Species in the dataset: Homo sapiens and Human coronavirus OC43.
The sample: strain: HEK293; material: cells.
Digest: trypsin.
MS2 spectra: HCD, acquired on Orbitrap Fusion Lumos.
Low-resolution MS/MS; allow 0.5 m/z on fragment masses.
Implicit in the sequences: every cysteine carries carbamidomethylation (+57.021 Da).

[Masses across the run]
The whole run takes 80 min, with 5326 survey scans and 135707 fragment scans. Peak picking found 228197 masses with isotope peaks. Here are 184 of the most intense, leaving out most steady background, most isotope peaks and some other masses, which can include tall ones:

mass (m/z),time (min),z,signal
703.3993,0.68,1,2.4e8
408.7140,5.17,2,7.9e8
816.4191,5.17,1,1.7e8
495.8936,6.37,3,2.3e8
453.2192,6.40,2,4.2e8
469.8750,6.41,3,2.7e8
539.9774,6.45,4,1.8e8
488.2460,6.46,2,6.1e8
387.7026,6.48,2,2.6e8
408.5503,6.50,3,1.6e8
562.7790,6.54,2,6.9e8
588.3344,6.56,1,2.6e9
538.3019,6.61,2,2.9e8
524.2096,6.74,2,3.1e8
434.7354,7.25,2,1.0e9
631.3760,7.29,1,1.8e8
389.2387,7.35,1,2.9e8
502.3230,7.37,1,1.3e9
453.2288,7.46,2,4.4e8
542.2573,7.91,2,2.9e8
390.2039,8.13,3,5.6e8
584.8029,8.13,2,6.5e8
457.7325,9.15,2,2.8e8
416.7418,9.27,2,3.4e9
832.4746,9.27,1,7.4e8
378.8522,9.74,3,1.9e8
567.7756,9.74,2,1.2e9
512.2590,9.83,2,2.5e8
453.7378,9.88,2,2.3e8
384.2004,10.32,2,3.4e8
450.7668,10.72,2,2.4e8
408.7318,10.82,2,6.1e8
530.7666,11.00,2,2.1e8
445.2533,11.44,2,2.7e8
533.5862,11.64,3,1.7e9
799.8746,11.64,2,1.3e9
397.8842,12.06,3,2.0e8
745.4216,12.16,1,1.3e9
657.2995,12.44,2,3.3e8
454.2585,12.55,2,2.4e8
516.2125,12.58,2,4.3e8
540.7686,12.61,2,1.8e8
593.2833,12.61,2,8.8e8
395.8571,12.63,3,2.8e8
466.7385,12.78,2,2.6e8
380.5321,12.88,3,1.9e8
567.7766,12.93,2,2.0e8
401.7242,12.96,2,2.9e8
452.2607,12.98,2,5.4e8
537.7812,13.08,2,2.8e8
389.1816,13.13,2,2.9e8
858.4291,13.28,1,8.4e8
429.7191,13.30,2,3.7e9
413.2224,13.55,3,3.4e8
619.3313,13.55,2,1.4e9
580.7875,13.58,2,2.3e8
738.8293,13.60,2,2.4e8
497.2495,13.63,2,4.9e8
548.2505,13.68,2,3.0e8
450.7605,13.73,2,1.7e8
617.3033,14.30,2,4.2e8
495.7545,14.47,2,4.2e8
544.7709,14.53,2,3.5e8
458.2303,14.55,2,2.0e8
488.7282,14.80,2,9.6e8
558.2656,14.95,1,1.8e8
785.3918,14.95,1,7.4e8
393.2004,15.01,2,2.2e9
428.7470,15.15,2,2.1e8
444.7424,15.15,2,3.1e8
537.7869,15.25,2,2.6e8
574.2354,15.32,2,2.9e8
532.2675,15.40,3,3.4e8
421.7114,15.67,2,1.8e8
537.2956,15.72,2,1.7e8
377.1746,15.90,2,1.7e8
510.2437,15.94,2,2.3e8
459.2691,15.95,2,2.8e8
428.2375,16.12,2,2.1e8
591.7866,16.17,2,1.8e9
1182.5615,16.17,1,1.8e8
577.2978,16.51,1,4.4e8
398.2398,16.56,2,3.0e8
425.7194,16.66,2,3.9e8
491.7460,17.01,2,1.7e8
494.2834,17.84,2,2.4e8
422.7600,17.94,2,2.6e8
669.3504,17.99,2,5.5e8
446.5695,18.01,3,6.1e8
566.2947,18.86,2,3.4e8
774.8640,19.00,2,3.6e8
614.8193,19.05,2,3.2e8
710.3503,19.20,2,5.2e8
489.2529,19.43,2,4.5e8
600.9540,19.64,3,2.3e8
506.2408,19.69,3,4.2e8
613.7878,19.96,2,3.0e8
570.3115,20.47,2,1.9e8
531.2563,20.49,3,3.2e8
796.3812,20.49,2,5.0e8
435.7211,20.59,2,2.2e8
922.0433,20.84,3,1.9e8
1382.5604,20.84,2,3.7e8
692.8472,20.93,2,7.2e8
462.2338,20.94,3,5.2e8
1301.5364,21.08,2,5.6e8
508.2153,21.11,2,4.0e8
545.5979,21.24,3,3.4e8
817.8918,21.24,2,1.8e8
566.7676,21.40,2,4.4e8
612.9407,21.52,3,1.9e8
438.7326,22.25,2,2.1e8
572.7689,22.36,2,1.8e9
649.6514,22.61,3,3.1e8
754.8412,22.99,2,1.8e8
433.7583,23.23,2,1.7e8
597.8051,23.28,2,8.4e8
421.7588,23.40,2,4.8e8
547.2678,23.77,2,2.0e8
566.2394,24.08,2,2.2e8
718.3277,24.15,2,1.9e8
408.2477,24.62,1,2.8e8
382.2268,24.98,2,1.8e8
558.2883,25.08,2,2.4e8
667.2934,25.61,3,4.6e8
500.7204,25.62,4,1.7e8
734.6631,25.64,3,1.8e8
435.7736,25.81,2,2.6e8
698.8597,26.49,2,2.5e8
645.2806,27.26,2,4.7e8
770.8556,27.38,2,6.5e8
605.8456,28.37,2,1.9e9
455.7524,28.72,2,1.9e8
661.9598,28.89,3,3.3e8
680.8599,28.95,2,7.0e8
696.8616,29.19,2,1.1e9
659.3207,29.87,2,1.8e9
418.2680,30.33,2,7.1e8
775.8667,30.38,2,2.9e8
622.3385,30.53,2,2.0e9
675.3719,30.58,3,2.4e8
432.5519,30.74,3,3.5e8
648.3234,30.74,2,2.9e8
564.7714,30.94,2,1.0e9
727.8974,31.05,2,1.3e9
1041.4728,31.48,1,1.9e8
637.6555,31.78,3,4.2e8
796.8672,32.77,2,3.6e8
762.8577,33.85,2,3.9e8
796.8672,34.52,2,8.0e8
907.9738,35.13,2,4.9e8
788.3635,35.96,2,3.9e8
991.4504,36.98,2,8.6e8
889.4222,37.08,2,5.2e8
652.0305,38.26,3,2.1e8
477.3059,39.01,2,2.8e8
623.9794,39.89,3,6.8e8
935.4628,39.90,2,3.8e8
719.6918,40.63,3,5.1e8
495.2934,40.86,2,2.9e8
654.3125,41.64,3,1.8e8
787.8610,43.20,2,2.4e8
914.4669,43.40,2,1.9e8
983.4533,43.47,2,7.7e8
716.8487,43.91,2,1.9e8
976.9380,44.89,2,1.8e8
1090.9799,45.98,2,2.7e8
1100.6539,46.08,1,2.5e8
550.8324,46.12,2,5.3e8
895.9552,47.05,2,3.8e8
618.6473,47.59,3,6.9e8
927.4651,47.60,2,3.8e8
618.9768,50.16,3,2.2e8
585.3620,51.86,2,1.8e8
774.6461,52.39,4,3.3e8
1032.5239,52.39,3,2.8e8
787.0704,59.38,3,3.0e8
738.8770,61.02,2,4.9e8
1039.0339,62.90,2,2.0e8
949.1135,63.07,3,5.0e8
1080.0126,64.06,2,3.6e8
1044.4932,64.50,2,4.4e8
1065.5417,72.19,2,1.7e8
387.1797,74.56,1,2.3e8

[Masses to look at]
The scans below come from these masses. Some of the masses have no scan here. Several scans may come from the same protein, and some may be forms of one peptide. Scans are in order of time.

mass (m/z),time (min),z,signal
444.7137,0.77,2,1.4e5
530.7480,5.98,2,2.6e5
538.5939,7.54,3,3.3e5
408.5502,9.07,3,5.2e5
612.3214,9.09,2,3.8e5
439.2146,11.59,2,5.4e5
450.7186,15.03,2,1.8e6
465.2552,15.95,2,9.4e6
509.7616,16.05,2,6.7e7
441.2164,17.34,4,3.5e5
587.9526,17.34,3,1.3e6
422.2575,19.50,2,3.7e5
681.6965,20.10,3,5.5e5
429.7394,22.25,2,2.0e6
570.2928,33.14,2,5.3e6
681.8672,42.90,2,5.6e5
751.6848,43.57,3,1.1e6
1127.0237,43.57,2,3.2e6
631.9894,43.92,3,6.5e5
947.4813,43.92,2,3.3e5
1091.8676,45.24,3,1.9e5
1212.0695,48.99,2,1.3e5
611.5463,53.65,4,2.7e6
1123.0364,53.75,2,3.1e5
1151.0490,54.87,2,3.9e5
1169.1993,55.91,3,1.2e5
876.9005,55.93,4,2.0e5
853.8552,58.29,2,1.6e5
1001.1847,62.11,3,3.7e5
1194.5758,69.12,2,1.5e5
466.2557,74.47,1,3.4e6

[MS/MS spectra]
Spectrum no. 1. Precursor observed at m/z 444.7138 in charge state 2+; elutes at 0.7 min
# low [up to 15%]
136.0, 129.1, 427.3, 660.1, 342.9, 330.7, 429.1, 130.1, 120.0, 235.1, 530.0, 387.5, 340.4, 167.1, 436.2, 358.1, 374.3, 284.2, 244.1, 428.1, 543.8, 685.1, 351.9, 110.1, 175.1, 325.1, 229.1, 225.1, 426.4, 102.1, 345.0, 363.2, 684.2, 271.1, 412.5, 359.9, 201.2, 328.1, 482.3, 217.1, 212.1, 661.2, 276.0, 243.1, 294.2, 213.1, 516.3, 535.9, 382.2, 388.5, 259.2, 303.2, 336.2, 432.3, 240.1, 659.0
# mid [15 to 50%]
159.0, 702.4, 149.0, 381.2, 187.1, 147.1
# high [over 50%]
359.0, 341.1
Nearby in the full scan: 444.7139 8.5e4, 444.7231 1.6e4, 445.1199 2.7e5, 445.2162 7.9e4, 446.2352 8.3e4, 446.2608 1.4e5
Likeliest peptide: DAGYTPHK (near certain, 99%)
Interpreted peaks: 110.1 [imm. H]; 129.1 [y1-H2O]; 136.0 [imm. Y]; 147.1 [y1]; 159.0 [a2]; 187.1 [b2]; 244.1 [b3]; 284.2 [y2]; 363.2 [y3-H2O]; 381.2 [y3]; 382.2 [y3 13C]; 387.5 [y7 2+]; 482.3 [y4]; 702.4 [y6]

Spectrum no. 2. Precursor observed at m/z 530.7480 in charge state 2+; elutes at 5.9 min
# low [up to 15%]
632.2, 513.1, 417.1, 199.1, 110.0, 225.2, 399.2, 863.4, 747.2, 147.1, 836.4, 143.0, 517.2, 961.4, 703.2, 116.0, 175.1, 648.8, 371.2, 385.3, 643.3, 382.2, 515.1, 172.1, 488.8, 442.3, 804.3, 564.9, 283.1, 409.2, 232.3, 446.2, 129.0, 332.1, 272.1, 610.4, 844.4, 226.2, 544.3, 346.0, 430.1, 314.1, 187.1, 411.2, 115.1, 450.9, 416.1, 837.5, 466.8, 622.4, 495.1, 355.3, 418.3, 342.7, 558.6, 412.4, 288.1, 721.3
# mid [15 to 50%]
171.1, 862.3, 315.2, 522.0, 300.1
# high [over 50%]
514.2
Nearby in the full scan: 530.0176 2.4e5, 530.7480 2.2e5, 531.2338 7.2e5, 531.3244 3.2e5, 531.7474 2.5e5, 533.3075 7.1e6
Likeliest peptide: VVDDDANNAK (near certain, 99%)
Interpreted peaks: 147.1 [y1]; 171.1 [a2]; 199.1 [b2]; 315.2 [y3-NH3]; 332.1 [y3]; 411.2 [b4-H2O]; 446.2 [y4]; 517.2 [y5]; 522.0 [prec-H2O 2+]; 632.2 [y6]; 747.2 [y7]; 844.4 [y8-H2O]; 862.3 [y8]; 863.4 [y8 13C]; 961.4 [y9]

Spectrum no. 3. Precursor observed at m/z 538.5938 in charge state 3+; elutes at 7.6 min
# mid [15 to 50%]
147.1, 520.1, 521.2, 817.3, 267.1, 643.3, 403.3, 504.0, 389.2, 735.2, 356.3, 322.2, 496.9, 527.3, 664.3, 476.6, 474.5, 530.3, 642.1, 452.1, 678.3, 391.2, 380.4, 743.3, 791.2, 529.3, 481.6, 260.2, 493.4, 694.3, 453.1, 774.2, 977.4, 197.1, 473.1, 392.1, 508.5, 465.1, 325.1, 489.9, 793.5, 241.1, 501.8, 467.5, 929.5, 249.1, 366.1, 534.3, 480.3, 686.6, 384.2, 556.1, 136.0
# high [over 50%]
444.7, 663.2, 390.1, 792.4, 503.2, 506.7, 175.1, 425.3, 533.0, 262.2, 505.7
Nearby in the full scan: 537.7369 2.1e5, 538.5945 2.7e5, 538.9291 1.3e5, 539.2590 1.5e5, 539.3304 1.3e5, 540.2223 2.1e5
Likeliest peptide: KIEHEGQECLSQR (near certain, 99%)
Interpreted peaks: 175.1 [y1]; 390.1 [y3]; 391.2 [y3 13C]; 476.6 [b8 2+]; 503.2 [y4]; 556.1 [b9 2+]; 663.2 [y5]; 664.3 [y5 13C]; 686.6 [y11 2+]; 694.3 [b6]; 743.3 [y12 2+]; 792.4 [y6]; 793.5 [y6 13C]; 977.4 [y8]

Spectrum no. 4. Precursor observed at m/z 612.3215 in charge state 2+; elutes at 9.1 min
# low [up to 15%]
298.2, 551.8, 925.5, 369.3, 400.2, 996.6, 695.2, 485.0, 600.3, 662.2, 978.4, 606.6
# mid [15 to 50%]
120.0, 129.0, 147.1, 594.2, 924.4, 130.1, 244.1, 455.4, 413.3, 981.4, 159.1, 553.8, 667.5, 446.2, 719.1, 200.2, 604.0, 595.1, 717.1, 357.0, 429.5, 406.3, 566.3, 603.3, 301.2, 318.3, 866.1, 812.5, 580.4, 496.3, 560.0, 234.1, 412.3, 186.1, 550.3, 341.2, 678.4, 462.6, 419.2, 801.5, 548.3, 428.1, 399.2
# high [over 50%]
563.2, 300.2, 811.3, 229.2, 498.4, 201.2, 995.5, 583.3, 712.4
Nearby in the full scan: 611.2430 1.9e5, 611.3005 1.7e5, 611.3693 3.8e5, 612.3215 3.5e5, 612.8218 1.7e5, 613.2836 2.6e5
Likeliest peptide: VEALVEHQNGK (near certain, 99%)
Interpreted peaks: 129.0 [y1-H2O]; 147.1 [y1]; 186.1 [y2-H2O]; 201.2 [a2]; 229.2 [b2]; 300.2 [b3]; 318.3 [y3]; 406.3 [y7 2+]; 413.3 [b4]; 446.2 [y4]; 498.4 [y9 2+]; 563.2 [y10 2+]; 566.3 [y5-NH3]; 583.3 [y5]; 603.3 [prec-H2O 2+]; 712.4 [y6]; 811.3 [y7]; 924.4 [y8]; 925.5 [y8 13C]; 995.5 [y9]; 996.6 [y9 13C]

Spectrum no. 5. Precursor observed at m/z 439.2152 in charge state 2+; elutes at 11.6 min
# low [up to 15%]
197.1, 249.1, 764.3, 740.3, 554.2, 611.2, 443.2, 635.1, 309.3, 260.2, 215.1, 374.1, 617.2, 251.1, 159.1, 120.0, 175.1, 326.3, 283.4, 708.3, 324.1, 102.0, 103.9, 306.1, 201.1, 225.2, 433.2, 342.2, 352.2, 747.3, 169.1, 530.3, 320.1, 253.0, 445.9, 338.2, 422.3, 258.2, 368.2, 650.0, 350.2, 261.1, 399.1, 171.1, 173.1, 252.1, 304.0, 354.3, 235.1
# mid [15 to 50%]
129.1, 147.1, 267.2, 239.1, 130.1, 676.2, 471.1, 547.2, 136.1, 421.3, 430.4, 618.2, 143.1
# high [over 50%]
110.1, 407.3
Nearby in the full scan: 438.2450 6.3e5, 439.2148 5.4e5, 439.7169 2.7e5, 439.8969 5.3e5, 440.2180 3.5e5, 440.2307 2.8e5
Likeliest peptide: HEGFM(+15.99)LK (near certain, 99%)
Interpreted peaks: 120.0 [imm. F]; 129.1 [y1-H2O]; 147.1 [y1]; 239.1 [a2]; 249.1 [b2-H2O]; 260.2 [y2]; 267.2 [b2]; 306.1 [b3-H2O or y5 2+]; 324.1 [b3]; 407.3 [y3]; 430.4 [prec-H2O 2+]; 471.1 [b4]; 554.2 [y4]; 611.2 [y5]; 618.2 [b5]; 740.3 [y6]

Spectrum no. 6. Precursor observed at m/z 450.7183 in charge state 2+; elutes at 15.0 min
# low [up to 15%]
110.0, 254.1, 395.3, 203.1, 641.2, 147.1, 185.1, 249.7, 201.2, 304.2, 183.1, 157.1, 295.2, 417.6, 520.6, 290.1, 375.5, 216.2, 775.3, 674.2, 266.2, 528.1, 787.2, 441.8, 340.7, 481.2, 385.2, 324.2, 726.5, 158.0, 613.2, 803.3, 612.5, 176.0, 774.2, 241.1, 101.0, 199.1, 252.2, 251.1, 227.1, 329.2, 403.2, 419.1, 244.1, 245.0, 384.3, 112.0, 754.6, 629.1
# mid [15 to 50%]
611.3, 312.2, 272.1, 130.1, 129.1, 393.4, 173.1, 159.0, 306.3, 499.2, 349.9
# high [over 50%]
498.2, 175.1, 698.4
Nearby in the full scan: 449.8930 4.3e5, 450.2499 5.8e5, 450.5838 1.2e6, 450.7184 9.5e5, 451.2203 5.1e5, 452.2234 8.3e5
Likeliest peptide: DSSLWHR (near certain, 99%)
Interpreted peaks: 110.0 [imm. H]; 157.1 [y1-H2O]; 159.0 [imm. W]; 175.1 [y1 or a2]; 185.1 [b2-H2O]; 203.1 [b2]; 272.1 [b3-H2O]; 290.1 [b3]; 295.2 [y2-NH3]; 306.3 [y4 2+]; 312.2 [y2]; 349.9 [y5 2+]; 385.2 [b4-H2O]; 393.4 [y6 2+]; 403.2 [b4]; 481.2 [y3-NH3]; 498.2 [y3]; 499.2 [y3 13C]; 611.3 [y4]; 612.5 [y4 13C]; 698.4 [y5]

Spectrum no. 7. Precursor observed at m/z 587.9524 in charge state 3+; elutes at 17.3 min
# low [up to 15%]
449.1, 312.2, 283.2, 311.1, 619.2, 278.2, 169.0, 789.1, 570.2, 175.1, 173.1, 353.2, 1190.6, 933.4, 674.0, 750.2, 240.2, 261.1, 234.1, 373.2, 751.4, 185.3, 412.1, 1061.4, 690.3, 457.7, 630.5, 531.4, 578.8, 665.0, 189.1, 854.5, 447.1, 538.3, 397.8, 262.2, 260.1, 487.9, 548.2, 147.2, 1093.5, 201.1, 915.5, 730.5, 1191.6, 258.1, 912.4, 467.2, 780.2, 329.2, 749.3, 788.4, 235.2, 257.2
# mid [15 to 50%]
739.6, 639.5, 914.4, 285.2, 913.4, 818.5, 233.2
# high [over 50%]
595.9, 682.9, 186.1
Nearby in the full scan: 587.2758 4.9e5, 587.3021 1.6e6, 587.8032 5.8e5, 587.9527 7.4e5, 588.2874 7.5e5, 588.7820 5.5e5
Likeliest peptide: ANVLSSPCDQAGLHHR (near certain, 99%)
Interpreted peaks: 169.0 [b2-NH3]; 175.1 [y1]; 186.1 [b2]; 257.2 [a3]; 285.2 [b3]; 312.2 [y2]; 449.1 [y3]; 538.3 [y9-H2O 2+]; 595.9 [y10 2+]; 619.2 [y5]; 639.5 [y11 2+]; 674.0 [y12-H2O 2+]; 682.9 [y12 2+]; 690.3 [y6]; 730.5 [y13-H2O 2+]; 739.6 [y13 2+]; 789.1 [y14 2+]; 818.5 [y7]; 933.4 [y8]; 1093.5 [y9]; 1190.6 [y10]; 1191.6 [y10 13C]

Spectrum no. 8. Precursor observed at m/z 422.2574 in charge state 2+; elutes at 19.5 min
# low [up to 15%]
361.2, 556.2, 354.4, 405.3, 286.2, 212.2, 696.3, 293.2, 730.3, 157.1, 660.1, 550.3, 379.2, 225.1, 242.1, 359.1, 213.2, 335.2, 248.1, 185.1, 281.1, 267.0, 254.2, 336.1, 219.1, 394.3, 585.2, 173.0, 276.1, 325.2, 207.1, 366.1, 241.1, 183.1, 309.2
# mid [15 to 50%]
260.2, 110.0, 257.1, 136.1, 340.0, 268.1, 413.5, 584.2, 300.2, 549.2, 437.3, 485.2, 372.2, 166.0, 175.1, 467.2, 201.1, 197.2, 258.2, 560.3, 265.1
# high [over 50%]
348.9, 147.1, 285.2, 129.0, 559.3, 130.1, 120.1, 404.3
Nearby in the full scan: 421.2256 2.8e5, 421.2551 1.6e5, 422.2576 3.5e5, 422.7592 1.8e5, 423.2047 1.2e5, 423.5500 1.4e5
Likeliest peptide: FHSLVLK (near certain, 98%)
Interpreted peaks: 110.0 [imm. H]; 129.0 [y1-H2O]; 147.1 [y1]; 257.1 [a2]; 260.2 [y2]; 267.0 [b2-H2O]; 285.2 [b2]; 348.9 [y6 2+]; 359.1 [y3]; 372.2 [b3]; 413.5 [prec-H2O 2+]; 485.2 [b4]; 559.3 [y5]; 560.3 [y5 13C]

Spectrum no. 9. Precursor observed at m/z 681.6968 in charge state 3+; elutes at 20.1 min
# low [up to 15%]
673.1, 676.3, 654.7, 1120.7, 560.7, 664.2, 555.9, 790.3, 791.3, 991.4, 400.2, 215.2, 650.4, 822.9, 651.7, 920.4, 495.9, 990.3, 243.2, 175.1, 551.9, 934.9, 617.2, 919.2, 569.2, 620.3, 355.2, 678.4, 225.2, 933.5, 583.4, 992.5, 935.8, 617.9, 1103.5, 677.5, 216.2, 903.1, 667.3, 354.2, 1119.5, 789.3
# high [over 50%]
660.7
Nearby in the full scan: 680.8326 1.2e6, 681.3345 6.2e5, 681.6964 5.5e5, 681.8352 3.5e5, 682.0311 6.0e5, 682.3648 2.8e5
Likeliest peptide: RLQSAM(+15.99)TEGGVVLREPQR (very likely, 90%)
Interpreted peaks: 400.2 [y3]; 555.9 [y10 2+]

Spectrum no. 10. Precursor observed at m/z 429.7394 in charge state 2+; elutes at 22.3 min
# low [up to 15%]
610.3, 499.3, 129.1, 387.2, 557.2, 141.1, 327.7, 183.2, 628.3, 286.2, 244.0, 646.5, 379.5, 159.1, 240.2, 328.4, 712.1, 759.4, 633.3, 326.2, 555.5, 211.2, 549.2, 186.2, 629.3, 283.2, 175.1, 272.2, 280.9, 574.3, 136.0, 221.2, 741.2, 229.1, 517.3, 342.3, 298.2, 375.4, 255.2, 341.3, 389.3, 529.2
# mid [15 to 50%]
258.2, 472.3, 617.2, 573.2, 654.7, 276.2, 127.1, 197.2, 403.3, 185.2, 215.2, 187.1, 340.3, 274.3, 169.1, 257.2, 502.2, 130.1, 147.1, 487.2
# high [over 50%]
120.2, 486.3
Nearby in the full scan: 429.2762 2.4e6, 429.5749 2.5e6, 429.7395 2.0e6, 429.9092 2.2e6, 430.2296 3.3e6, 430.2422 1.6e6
Likeliest peptide: VWTPVEK (near certain, 99%)
Interpreted peaks: 129.1 [y1-H2O]; 130.1 [y1-NH3]; 147.1 [y1]; 159.1 [imm. W]; 258.2 [a2]; 276.2 [y2]; 286.2 [b2]; 375.4 [y3]; 387.2 [b3]; 472.3 [y4]; 573.2 [y5]; 574.3 [y5 13C]; 759.4 [y6]

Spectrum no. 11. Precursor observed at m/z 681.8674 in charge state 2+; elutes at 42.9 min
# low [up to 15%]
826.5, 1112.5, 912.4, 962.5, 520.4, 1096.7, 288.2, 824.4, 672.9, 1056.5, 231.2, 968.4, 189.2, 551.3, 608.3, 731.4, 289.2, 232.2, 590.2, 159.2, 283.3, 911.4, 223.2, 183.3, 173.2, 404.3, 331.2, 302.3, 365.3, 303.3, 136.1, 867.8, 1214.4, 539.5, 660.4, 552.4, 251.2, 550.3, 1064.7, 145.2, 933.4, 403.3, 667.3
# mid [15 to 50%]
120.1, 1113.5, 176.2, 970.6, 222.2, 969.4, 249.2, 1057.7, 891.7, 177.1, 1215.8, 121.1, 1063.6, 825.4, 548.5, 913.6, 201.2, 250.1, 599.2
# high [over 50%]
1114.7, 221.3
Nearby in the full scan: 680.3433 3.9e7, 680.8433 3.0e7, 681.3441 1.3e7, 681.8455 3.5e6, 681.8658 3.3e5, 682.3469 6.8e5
Likeliest peptide: EAVTACAVTSLIK (very likely, 90%)
Interpreted peaks: 173.2 [a2]; 183.3 [b2-H2O]; 201.2 [b2]; 660.4 [y6]; 672.9 [prec-H2O 2+]; 731.4 [y7]; 891.7 [y8]; 962.5 [y9]; 1063.6 [y10]; 1064.7 [y10 13C]; 1215.8 [y12-H2O]

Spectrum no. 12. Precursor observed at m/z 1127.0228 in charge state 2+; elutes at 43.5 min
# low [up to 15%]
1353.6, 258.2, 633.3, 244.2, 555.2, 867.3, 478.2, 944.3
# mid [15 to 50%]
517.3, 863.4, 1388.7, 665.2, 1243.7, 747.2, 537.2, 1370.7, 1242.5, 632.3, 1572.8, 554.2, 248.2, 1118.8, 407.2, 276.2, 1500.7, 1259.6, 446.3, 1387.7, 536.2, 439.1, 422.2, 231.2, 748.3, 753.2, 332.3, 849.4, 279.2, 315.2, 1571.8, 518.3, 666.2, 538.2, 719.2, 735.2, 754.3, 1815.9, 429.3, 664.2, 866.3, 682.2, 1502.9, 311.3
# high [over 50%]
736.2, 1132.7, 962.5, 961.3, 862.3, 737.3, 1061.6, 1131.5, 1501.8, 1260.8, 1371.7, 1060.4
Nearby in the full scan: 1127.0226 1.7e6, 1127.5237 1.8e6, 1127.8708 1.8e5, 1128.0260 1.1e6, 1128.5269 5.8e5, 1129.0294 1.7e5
Against scan 2, this peptide measures about 1192.55 Da heavier. The peaks in common include scan 2's y3, y4, y5, y6, y7, y8 and y9.
Likeliest peptide: QFYDQALQQAVVDDDANNAK (near certain, 99%)
Interpreted peaks: 248.2 [a2]; 258.2 [b2-H2O]; 276.2 [b2]; 315.2 [y3-NH3]; 332.3 [y3]; 422.2 [b3-NH3]; 439.1 [b3]; 446.3 [y4]; 517.3 [y5]; 518.3 [y5 13C]; 536.2 [b4-H2O]; 537.2 [b4-NH3]; 538.2 [b4-NH3 13C]; 554.2 [b4]; 555.2 [b4 13C]; 632.3 [y6]; 633.3 [y6 13C]; 664.2 [b5-H2O]; 665.2 [b5-NH3]; 666.2 [b5-NH3 13C]; 682.2 [b5]; 735.2 [b6-H2O]; 736.2 [b6-NH3]; 747.2 [y7]; 748.3 [y7 13C]; 753.2 [b6]; 849.4 [b7-NH3]; 862.3 [y8]; 863.4 [y8 13C]; 866.3 [b7]; 944.3 [y9-NH3]; 961.3 [y9]; 1060.4 [y10]; 1131.5 [y11]; 1259.6 [y12]; 1387.7 [y13]; 1500.7 [y14]; 1571.8 [y15]

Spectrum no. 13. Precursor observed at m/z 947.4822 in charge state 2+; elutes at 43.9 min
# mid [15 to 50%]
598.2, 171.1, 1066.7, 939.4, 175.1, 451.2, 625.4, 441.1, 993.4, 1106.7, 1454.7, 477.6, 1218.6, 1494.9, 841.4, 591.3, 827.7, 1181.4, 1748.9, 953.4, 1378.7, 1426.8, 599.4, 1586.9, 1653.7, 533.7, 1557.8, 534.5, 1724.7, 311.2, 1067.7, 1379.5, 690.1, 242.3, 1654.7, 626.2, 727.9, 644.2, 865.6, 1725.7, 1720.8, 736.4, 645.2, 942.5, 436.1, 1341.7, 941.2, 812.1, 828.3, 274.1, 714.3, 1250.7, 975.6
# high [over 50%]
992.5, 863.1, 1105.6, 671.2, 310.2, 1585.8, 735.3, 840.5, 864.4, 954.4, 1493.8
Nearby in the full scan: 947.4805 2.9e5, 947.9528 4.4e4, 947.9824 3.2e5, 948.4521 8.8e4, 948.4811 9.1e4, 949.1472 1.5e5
Likeliest peptide: VDREGSPVLLNCLMYK (near certain, 99%)
Interpreted peaks: 310.2 [y2]; 441.1 [y3]; 477.6 [b9 2+]; 644.2 [b6]; 714.3 [y5]; 828.3 [y6]; 840.5 [b8 or y14 2+]; 939.4 [prec-NH3 2+]; 953.4 [b9]; 1066.7 [b10]; 1067.7 [b10 13C]; 1250.7 [y10]

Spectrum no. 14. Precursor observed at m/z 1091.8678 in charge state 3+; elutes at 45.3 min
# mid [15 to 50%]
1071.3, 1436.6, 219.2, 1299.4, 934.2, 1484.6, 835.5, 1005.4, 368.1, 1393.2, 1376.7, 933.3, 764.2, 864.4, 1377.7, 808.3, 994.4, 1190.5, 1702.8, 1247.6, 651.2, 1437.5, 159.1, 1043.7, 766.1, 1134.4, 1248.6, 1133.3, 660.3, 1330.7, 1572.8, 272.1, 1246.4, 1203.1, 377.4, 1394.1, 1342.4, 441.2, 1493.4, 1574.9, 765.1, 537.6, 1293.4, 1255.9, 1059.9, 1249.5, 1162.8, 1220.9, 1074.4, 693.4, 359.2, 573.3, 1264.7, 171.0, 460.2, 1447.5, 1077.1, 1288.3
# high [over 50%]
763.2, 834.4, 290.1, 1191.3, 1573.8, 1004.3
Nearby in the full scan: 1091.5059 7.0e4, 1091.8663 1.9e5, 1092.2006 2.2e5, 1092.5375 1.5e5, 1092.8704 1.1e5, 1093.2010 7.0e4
Likeliest peptide: FAALSTSSEPAAKPEVDPVENEAVAPEFTNR (near certain, 99%)
Interpreted peaks: 219.2 [b2]; 272.1 [b3-H2O or y2-NH3]; 290.1 [b3]; 573.3 [b6-H2O]; 660.3 [b7-H2O]; 763.2 [y6]; 764.2 [y6 13C]; 834.4 [y7]; 835.5 [y7 13C]; 933.3 [y8]; 1004.3 [y9]; 1005.4 [y9 13C]; 1071.3 [y19 2+ or b21 2+]; 1133.3 [b12 or y10]; 1190.5 [y22 2+]; 1220.9 [b24 2+]; 1247.6 [y11]; 1248.6 [y11 13C]; 1255.9 [b25 2+]; 1330.7 [a14]; 1342.4 [y25 2+]; 1376.7 [y12]; 1377.7 [y12 13C]; 1436.6 [y27 2+]; 1493.4 [b29 2+]; 1572.8 [y14]

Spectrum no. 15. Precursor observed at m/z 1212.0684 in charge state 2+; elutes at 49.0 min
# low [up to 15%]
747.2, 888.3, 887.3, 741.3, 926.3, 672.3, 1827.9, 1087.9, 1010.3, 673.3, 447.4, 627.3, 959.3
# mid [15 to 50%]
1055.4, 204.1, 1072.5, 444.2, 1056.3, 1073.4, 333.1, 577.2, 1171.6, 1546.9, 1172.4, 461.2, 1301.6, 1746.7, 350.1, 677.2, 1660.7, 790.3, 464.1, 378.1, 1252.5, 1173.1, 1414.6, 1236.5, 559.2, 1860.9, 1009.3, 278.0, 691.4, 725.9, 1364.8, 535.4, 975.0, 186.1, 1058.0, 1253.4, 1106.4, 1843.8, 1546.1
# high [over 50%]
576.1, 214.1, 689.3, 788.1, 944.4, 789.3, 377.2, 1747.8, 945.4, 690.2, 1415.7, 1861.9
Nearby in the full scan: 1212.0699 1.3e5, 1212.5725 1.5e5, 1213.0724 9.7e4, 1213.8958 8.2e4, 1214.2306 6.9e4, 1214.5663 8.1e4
Likeliest peptide: VNYWNSNMNEVQGVVIDQEGK (near certain, 99%)
Interpreted peaks: 186.1 [a2 or y2-H2O]; 204.1 [y2]; 214.1 [b2]; 333.1 [y3]; 377.2 [b3]; 378.1 [b3 13C]; 461.2 [y4]; 559.2 [y5-NH3]; 576.1 [y5]; 577.2 [y5 13C]; 672.3 [y6-NH3]; 677.2 [b5]; 689.3 [y6]; 747.2 [b6-NH3]; 788.1 [y7]; 887.3 [y8]; 944.4 [y9]; 1009.3 [b8]; 1010.3 [b8 13C]; 1072.5 [y10]; 1106.4 [b9-NH3]; 1171.6 [y11]; 1252.5 [b10]; 1253.4 [b10 13C]; 1414.6 [y13]; 1746.7 [y16]; 1843.8 [y17-NH3]; 1860.9 [y17]

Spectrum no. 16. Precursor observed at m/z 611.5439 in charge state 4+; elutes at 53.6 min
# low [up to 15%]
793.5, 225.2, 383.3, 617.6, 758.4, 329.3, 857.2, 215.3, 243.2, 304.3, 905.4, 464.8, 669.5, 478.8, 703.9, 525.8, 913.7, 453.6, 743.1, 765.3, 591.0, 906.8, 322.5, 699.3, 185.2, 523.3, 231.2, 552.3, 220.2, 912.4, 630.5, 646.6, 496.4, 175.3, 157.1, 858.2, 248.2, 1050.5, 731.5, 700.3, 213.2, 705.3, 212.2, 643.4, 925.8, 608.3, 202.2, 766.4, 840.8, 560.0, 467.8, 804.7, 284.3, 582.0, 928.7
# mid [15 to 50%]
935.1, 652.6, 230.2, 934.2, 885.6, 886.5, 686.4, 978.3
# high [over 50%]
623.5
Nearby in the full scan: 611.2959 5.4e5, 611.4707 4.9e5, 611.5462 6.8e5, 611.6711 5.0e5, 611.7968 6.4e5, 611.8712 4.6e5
Likeliest peptide: no reliable match

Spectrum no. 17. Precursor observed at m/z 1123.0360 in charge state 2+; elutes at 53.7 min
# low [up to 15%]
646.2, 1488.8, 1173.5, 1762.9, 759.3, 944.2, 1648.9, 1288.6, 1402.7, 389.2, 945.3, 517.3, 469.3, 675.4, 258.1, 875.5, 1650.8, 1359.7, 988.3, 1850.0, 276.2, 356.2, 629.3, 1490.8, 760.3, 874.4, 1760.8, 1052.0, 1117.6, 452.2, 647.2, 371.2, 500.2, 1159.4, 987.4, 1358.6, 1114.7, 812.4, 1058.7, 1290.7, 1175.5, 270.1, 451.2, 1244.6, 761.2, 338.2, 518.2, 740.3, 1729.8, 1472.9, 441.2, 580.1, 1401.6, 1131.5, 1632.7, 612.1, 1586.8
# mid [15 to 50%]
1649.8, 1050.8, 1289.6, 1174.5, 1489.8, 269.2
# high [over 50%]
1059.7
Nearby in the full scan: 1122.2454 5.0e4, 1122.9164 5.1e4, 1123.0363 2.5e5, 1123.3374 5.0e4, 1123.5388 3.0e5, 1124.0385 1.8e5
Likeliest peptide: GAPGNSLCSLDGELDIEQIEK (near certain, 99%)
Interpreted peaks: 258.1 [y2-H2O]; 276.2 [y2]; 371.2 [y3-H2O]; 389.2 [y3]; 500.2 [y4-NH3]; 517.3 [y4]; 580.1 [b7-NH3]; 629.3 [y5-NH3]; 646.2 [y5]; 647.2 [y5 13C]; 740.3 [b8-NH3]; 759.3 [y6]; 760.3 [y6 13C]; 874.4 [y7]; 987.4 [y8]; 1173.5 [y10]; 1288.6 [y11]; 1401.6 [y12]; 1488.8 [y13]; 1648.9 [y14]

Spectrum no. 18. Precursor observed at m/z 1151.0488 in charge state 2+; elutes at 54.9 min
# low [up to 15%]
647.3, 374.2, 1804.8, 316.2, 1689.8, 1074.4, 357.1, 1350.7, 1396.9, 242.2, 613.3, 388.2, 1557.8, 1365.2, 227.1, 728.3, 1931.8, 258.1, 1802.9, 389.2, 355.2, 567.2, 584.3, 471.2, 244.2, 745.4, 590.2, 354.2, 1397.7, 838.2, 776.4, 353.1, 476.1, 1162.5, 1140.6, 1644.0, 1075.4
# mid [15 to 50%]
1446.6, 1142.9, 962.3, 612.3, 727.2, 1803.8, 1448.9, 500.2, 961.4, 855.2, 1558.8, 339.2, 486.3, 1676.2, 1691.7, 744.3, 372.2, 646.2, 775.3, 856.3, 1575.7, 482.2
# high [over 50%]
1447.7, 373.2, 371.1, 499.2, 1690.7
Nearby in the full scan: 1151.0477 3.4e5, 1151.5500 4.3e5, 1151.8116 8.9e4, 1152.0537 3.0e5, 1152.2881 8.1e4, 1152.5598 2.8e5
Likeliest peptide: CPLQIDQPSTSIWECLPEK (near certain, 99%)
Interpreted peaks: 258.1 [b2 or y2-H2O]; 353.1 [b3-H2O]; 355.2 [y3-H2O]; 371.1 [b3]; 372.2 [b3 13C]; 373.2 [y3]; 374.2 [y3 13C]; 471.2 [a4]; 482.2 [b4-NH3]; 486.3 [y4]; 499.2 [b4]; 500.2 [b4 13C]; 584.3 [a5]; 612.3 [b5]; 613.3 [b5 13C]; 646.2 [y5]; 727.2 [b6]; 728.3 [b6 13C]; 775.3 [y6]; 776.4 [y6 13C]; 838.2 [b7-NH3]; 855.2 [b7]; 961.4 [y7]; 1074.4 [y8]; 1075.4 [y8 13C]; 1140.6 [b10]; 1446.6 [y12]; 1689.8 [y14]; 1802.9 [y15]

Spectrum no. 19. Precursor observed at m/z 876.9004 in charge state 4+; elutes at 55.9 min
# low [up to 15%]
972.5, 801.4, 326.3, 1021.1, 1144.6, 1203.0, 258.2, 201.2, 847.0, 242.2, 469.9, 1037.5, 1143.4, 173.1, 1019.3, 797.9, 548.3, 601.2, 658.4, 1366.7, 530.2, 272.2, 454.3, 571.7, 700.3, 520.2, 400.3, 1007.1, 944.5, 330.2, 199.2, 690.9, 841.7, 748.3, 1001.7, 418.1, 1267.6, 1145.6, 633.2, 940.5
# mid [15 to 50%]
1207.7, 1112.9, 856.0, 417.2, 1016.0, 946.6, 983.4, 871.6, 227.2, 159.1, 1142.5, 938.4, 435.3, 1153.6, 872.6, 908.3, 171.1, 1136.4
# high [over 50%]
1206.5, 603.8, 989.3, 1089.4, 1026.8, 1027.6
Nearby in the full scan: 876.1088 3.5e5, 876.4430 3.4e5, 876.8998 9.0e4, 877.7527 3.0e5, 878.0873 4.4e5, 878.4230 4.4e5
Likeliest peptide: VAAWLQDSEEMDRCAEDLAHCQSNLVELSK (toss-up, 60%)
Interpreted peaks: 159.1 [imm. W]; 171.1 [b2]; 242.2 [b3]; 330.2 [y3-NH3]; 400.3 [a4]; 871.6 [b8 or y8-H2O]; 946.6 [b16 2+]; 972.5 [a9]; 1026.8 [y26 3+]

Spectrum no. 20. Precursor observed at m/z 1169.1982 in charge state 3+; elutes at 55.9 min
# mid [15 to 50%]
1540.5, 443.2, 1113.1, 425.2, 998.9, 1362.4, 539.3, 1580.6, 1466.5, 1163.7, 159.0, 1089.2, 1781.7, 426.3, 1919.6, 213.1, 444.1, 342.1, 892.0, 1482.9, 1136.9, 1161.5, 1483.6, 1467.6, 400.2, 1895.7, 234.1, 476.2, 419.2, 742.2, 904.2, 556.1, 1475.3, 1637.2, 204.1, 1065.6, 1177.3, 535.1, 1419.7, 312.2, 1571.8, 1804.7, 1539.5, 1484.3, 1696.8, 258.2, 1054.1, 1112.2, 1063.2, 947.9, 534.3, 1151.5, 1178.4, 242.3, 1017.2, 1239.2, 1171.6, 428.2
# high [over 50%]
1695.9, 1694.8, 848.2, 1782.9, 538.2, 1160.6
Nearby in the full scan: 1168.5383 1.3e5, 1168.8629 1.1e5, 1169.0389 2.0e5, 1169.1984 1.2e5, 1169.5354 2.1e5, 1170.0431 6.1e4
Likeliest peptide: VAAWLQDSEEMDRCAEDLAHCQSNLVELSK via the M+1 peak (toss-up, 50%)
Interpreted peaks: 159.0 [imm. W]; 234.1 [y2]; 242.3 [b3]; 400.2 [a4]; 428.2 [b4]; 476.2 [y4]; 1065.6 [y18 2+]; 1160.6 [y10-NH3]; 1161.5 [y10-NH3 13C]; 1482.9 [y25 2+]; 1539.5 [y26 2+]

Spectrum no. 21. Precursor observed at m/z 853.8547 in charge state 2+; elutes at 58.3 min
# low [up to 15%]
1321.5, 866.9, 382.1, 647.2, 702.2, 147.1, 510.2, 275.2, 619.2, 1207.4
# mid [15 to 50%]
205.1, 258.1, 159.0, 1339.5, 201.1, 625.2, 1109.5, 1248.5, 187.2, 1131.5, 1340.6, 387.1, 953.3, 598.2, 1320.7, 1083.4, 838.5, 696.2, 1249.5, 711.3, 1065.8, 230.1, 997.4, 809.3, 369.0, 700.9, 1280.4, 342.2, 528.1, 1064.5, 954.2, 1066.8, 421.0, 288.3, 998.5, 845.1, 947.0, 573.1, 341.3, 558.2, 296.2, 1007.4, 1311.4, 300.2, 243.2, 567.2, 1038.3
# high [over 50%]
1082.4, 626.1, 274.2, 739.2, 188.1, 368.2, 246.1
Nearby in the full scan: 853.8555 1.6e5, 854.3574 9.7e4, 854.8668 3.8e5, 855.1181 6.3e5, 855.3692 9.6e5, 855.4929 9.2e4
Likeliest peptide: SWLWQHDEPCYW (near certain, 99%)
Interpreted peaks: 159.0 [imm. W]; 187.2 [y1-H2O]; 205.1 [y1]; 246.1 [a2]; 274.2 [b2]; 368.2 [y2]; 387.1 [b3]; 510.2 [y3-H2O]; 528.1 [y3]; 573.1 [b4]; 625.2 [y4]; 838.5 [b6]; 845.1 [prec-H2O 2+]; 953.3 [b7]; 954.2 [b7 13C]; 1064.5 [b8-H2O]; 1082.4 [b8]; 1083.4 [b8 13C]; 1320.7 [y9]; 1339.5 [b10]; 1340.6 [b10 13C]

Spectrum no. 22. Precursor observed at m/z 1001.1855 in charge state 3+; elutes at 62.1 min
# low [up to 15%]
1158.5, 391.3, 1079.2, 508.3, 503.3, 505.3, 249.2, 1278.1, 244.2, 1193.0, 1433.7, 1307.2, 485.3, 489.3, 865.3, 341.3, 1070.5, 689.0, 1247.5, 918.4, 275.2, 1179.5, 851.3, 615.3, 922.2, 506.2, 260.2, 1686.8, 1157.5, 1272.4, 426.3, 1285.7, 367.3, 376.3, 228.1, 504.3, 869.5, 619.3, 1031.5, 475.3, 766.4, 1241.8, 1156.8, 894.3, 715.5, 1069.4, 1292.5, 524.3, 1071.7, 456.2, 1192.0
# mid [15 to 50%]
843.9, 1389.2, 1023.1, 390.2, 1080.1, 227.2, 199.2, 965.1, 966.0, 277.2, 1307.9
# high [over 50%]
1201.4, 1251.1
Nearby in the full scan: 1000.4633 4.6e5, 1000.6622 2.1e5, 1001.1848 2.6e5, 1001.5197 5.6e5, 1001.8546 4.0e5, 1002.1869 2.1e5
Likeliest peptide: unassigned

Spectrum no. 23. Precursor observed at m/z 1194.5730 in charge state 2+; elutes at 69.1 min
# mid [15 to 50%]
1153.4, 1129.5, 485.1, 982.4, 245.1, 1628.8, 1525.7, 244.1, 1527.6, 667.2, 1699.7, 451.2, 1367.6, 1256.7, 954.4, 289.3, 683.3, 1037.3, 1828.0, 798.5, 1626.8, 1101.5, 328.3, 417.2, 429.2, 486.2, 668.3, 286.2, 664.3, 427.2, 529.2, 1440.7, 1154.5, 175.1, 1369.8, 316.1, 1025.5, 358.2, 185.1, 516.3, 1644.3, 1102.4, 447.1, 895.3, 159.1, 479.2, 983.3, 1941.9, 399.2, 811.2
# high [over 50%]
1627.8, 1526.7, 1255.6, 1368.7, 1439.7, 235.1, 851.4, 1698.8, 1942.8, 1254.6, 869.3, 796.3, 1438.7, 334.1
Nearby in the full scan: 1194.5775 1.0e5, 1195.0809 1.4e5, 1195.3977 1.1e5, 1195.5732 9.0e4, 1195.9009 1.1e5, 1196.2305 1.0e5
Likeliest peptide: YAVLDEATSALTEEVESELYR (near certain, 99%)
Interpreted peaks: 175.1 [y1]; 235.1 [b2]; 316.1 [b3-H2O]; 334.1 [b3]; 429.2 [b4-H2O]; 447.1 [b4]; 451.2 [y3]; 667.2 [y5]; 796.3 [y6]; 895.3 [y7]; 1153.4 [y9]; 1154.5 [y9 13C]; 1254.6 [y10]; 1367.6 [y11]; 1438.7 [y12]; 1525.7 [y13]; 1626.8 [y14]; 1941.9 [y17]

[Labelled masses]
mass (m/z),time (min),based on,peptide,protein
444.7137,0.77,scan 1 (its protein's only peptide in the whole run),DAGYTPHK,KIAA1191 (rests on one peptide)
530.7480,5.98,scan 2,VVDDDANNAK,CD81
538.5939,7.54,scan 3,KIEHEGQECLSQR,ASPM
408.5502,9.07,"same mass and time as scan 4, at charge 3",VEALVEHQNGK,MRPL18
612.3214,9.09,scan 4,VEALVEHQNGK,MRPL18
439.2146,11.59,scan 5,HEGFM(+15.99)LK,OSBPL6
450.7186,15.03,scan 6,DSSLWHR,FAM53B
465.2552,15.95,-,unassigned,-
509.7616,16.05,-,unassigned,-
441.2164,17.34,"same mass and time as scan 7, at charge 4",ANVLSSPCDQAGLHHR,FAM53B
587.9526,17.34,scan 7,ANVLSSPCDQAGLHHR,FAM53B
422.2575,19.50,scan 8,FHSLVLK,ABCD4
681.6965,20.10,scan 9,RLQSAM(+15.99)TEGGVVLREPQR,MRPL18
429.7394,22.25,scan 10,VWTPVEK,FAM53B
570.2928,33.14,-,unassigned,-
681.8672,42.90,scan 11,EAVTACAVTSLIK,FAM53B
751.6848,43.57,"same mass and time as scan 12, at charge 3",QFYDQALQQAVVDDDANNAK,CD81
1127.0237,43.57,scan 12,QFYDQALQQAVVDDDANNAK,CD81
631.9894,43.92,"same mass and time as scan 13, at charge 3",VDREGSPVLLNCLMYK,STT3A
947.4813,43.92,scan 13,VDREGSPVLLNCLMYK,STT3A
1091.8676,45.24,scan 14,FAALSTSSEPAAKPEVDPVENEAVAPEFTNR,MRPL18
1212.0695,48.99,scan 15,VNYWNSNMNEVQGVVIDQEGK,OSBPL6
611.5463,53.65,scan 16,unassigned,-
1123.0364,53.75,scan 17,GAPGNSLCSLDGELDIEQIEK,FAM53B
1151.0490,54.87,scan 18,CPLQIDQPSTSIWECLPEK,FAM53B
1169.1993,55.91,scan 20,VAAWLQDSEEMDRCAEDLAHCQSNLVELSK via the M+1 peak (only a guess),"OSBPL6, if the peptide is right"
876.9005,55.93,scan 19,VAAWLQDSEEMDRCAEDLAHCQSNLVELSK (uncertain),"OSBPL6, if the peptide is right"
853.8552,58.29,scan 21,SWLWQHDEPCYW,MRPS34
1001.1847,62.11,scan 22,unassigned,-
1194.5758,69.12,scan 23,YAVLDEATSALTEEVESELYR,ABCD4
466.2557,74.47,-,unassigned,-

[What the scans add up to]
- Scans 2 and 12: 2 peptides of CD81 antigen (CD81, P60033). These scans cover residues 125-144 of its 236 residues.
- Scans 4, 9 and 14: 3 peptides of Large ribosomal subunit protein uL18m (MRPL18, Q9H0U6). These scans cover residues 21-51, 90-100 and 160-177 of its 180 residues.
- Scans 5 and 15: 2 peptides of Oxysterol-binding protein-related protein 6 (OSBPL6, Q9BZF3). These scans cover residues 89-95 and 768-788 of its 934 residues. Scans 19 and 20 may belong here too.
- Scans 6, 7, 10, 11, 17 and 18: 6 peptides of Protein FAM53B (FAM53B, Q14153). These scans cover residues 56-94, 137-143, 174-189 and 401-421 of its 422 residues.
- Scans 8 and 23: 2 peptides of Lysosomal cobalamin transporter ABCD4 (ABCD4, O14678). These scans cover residues 544-564 and 585-591 of its 606 residues.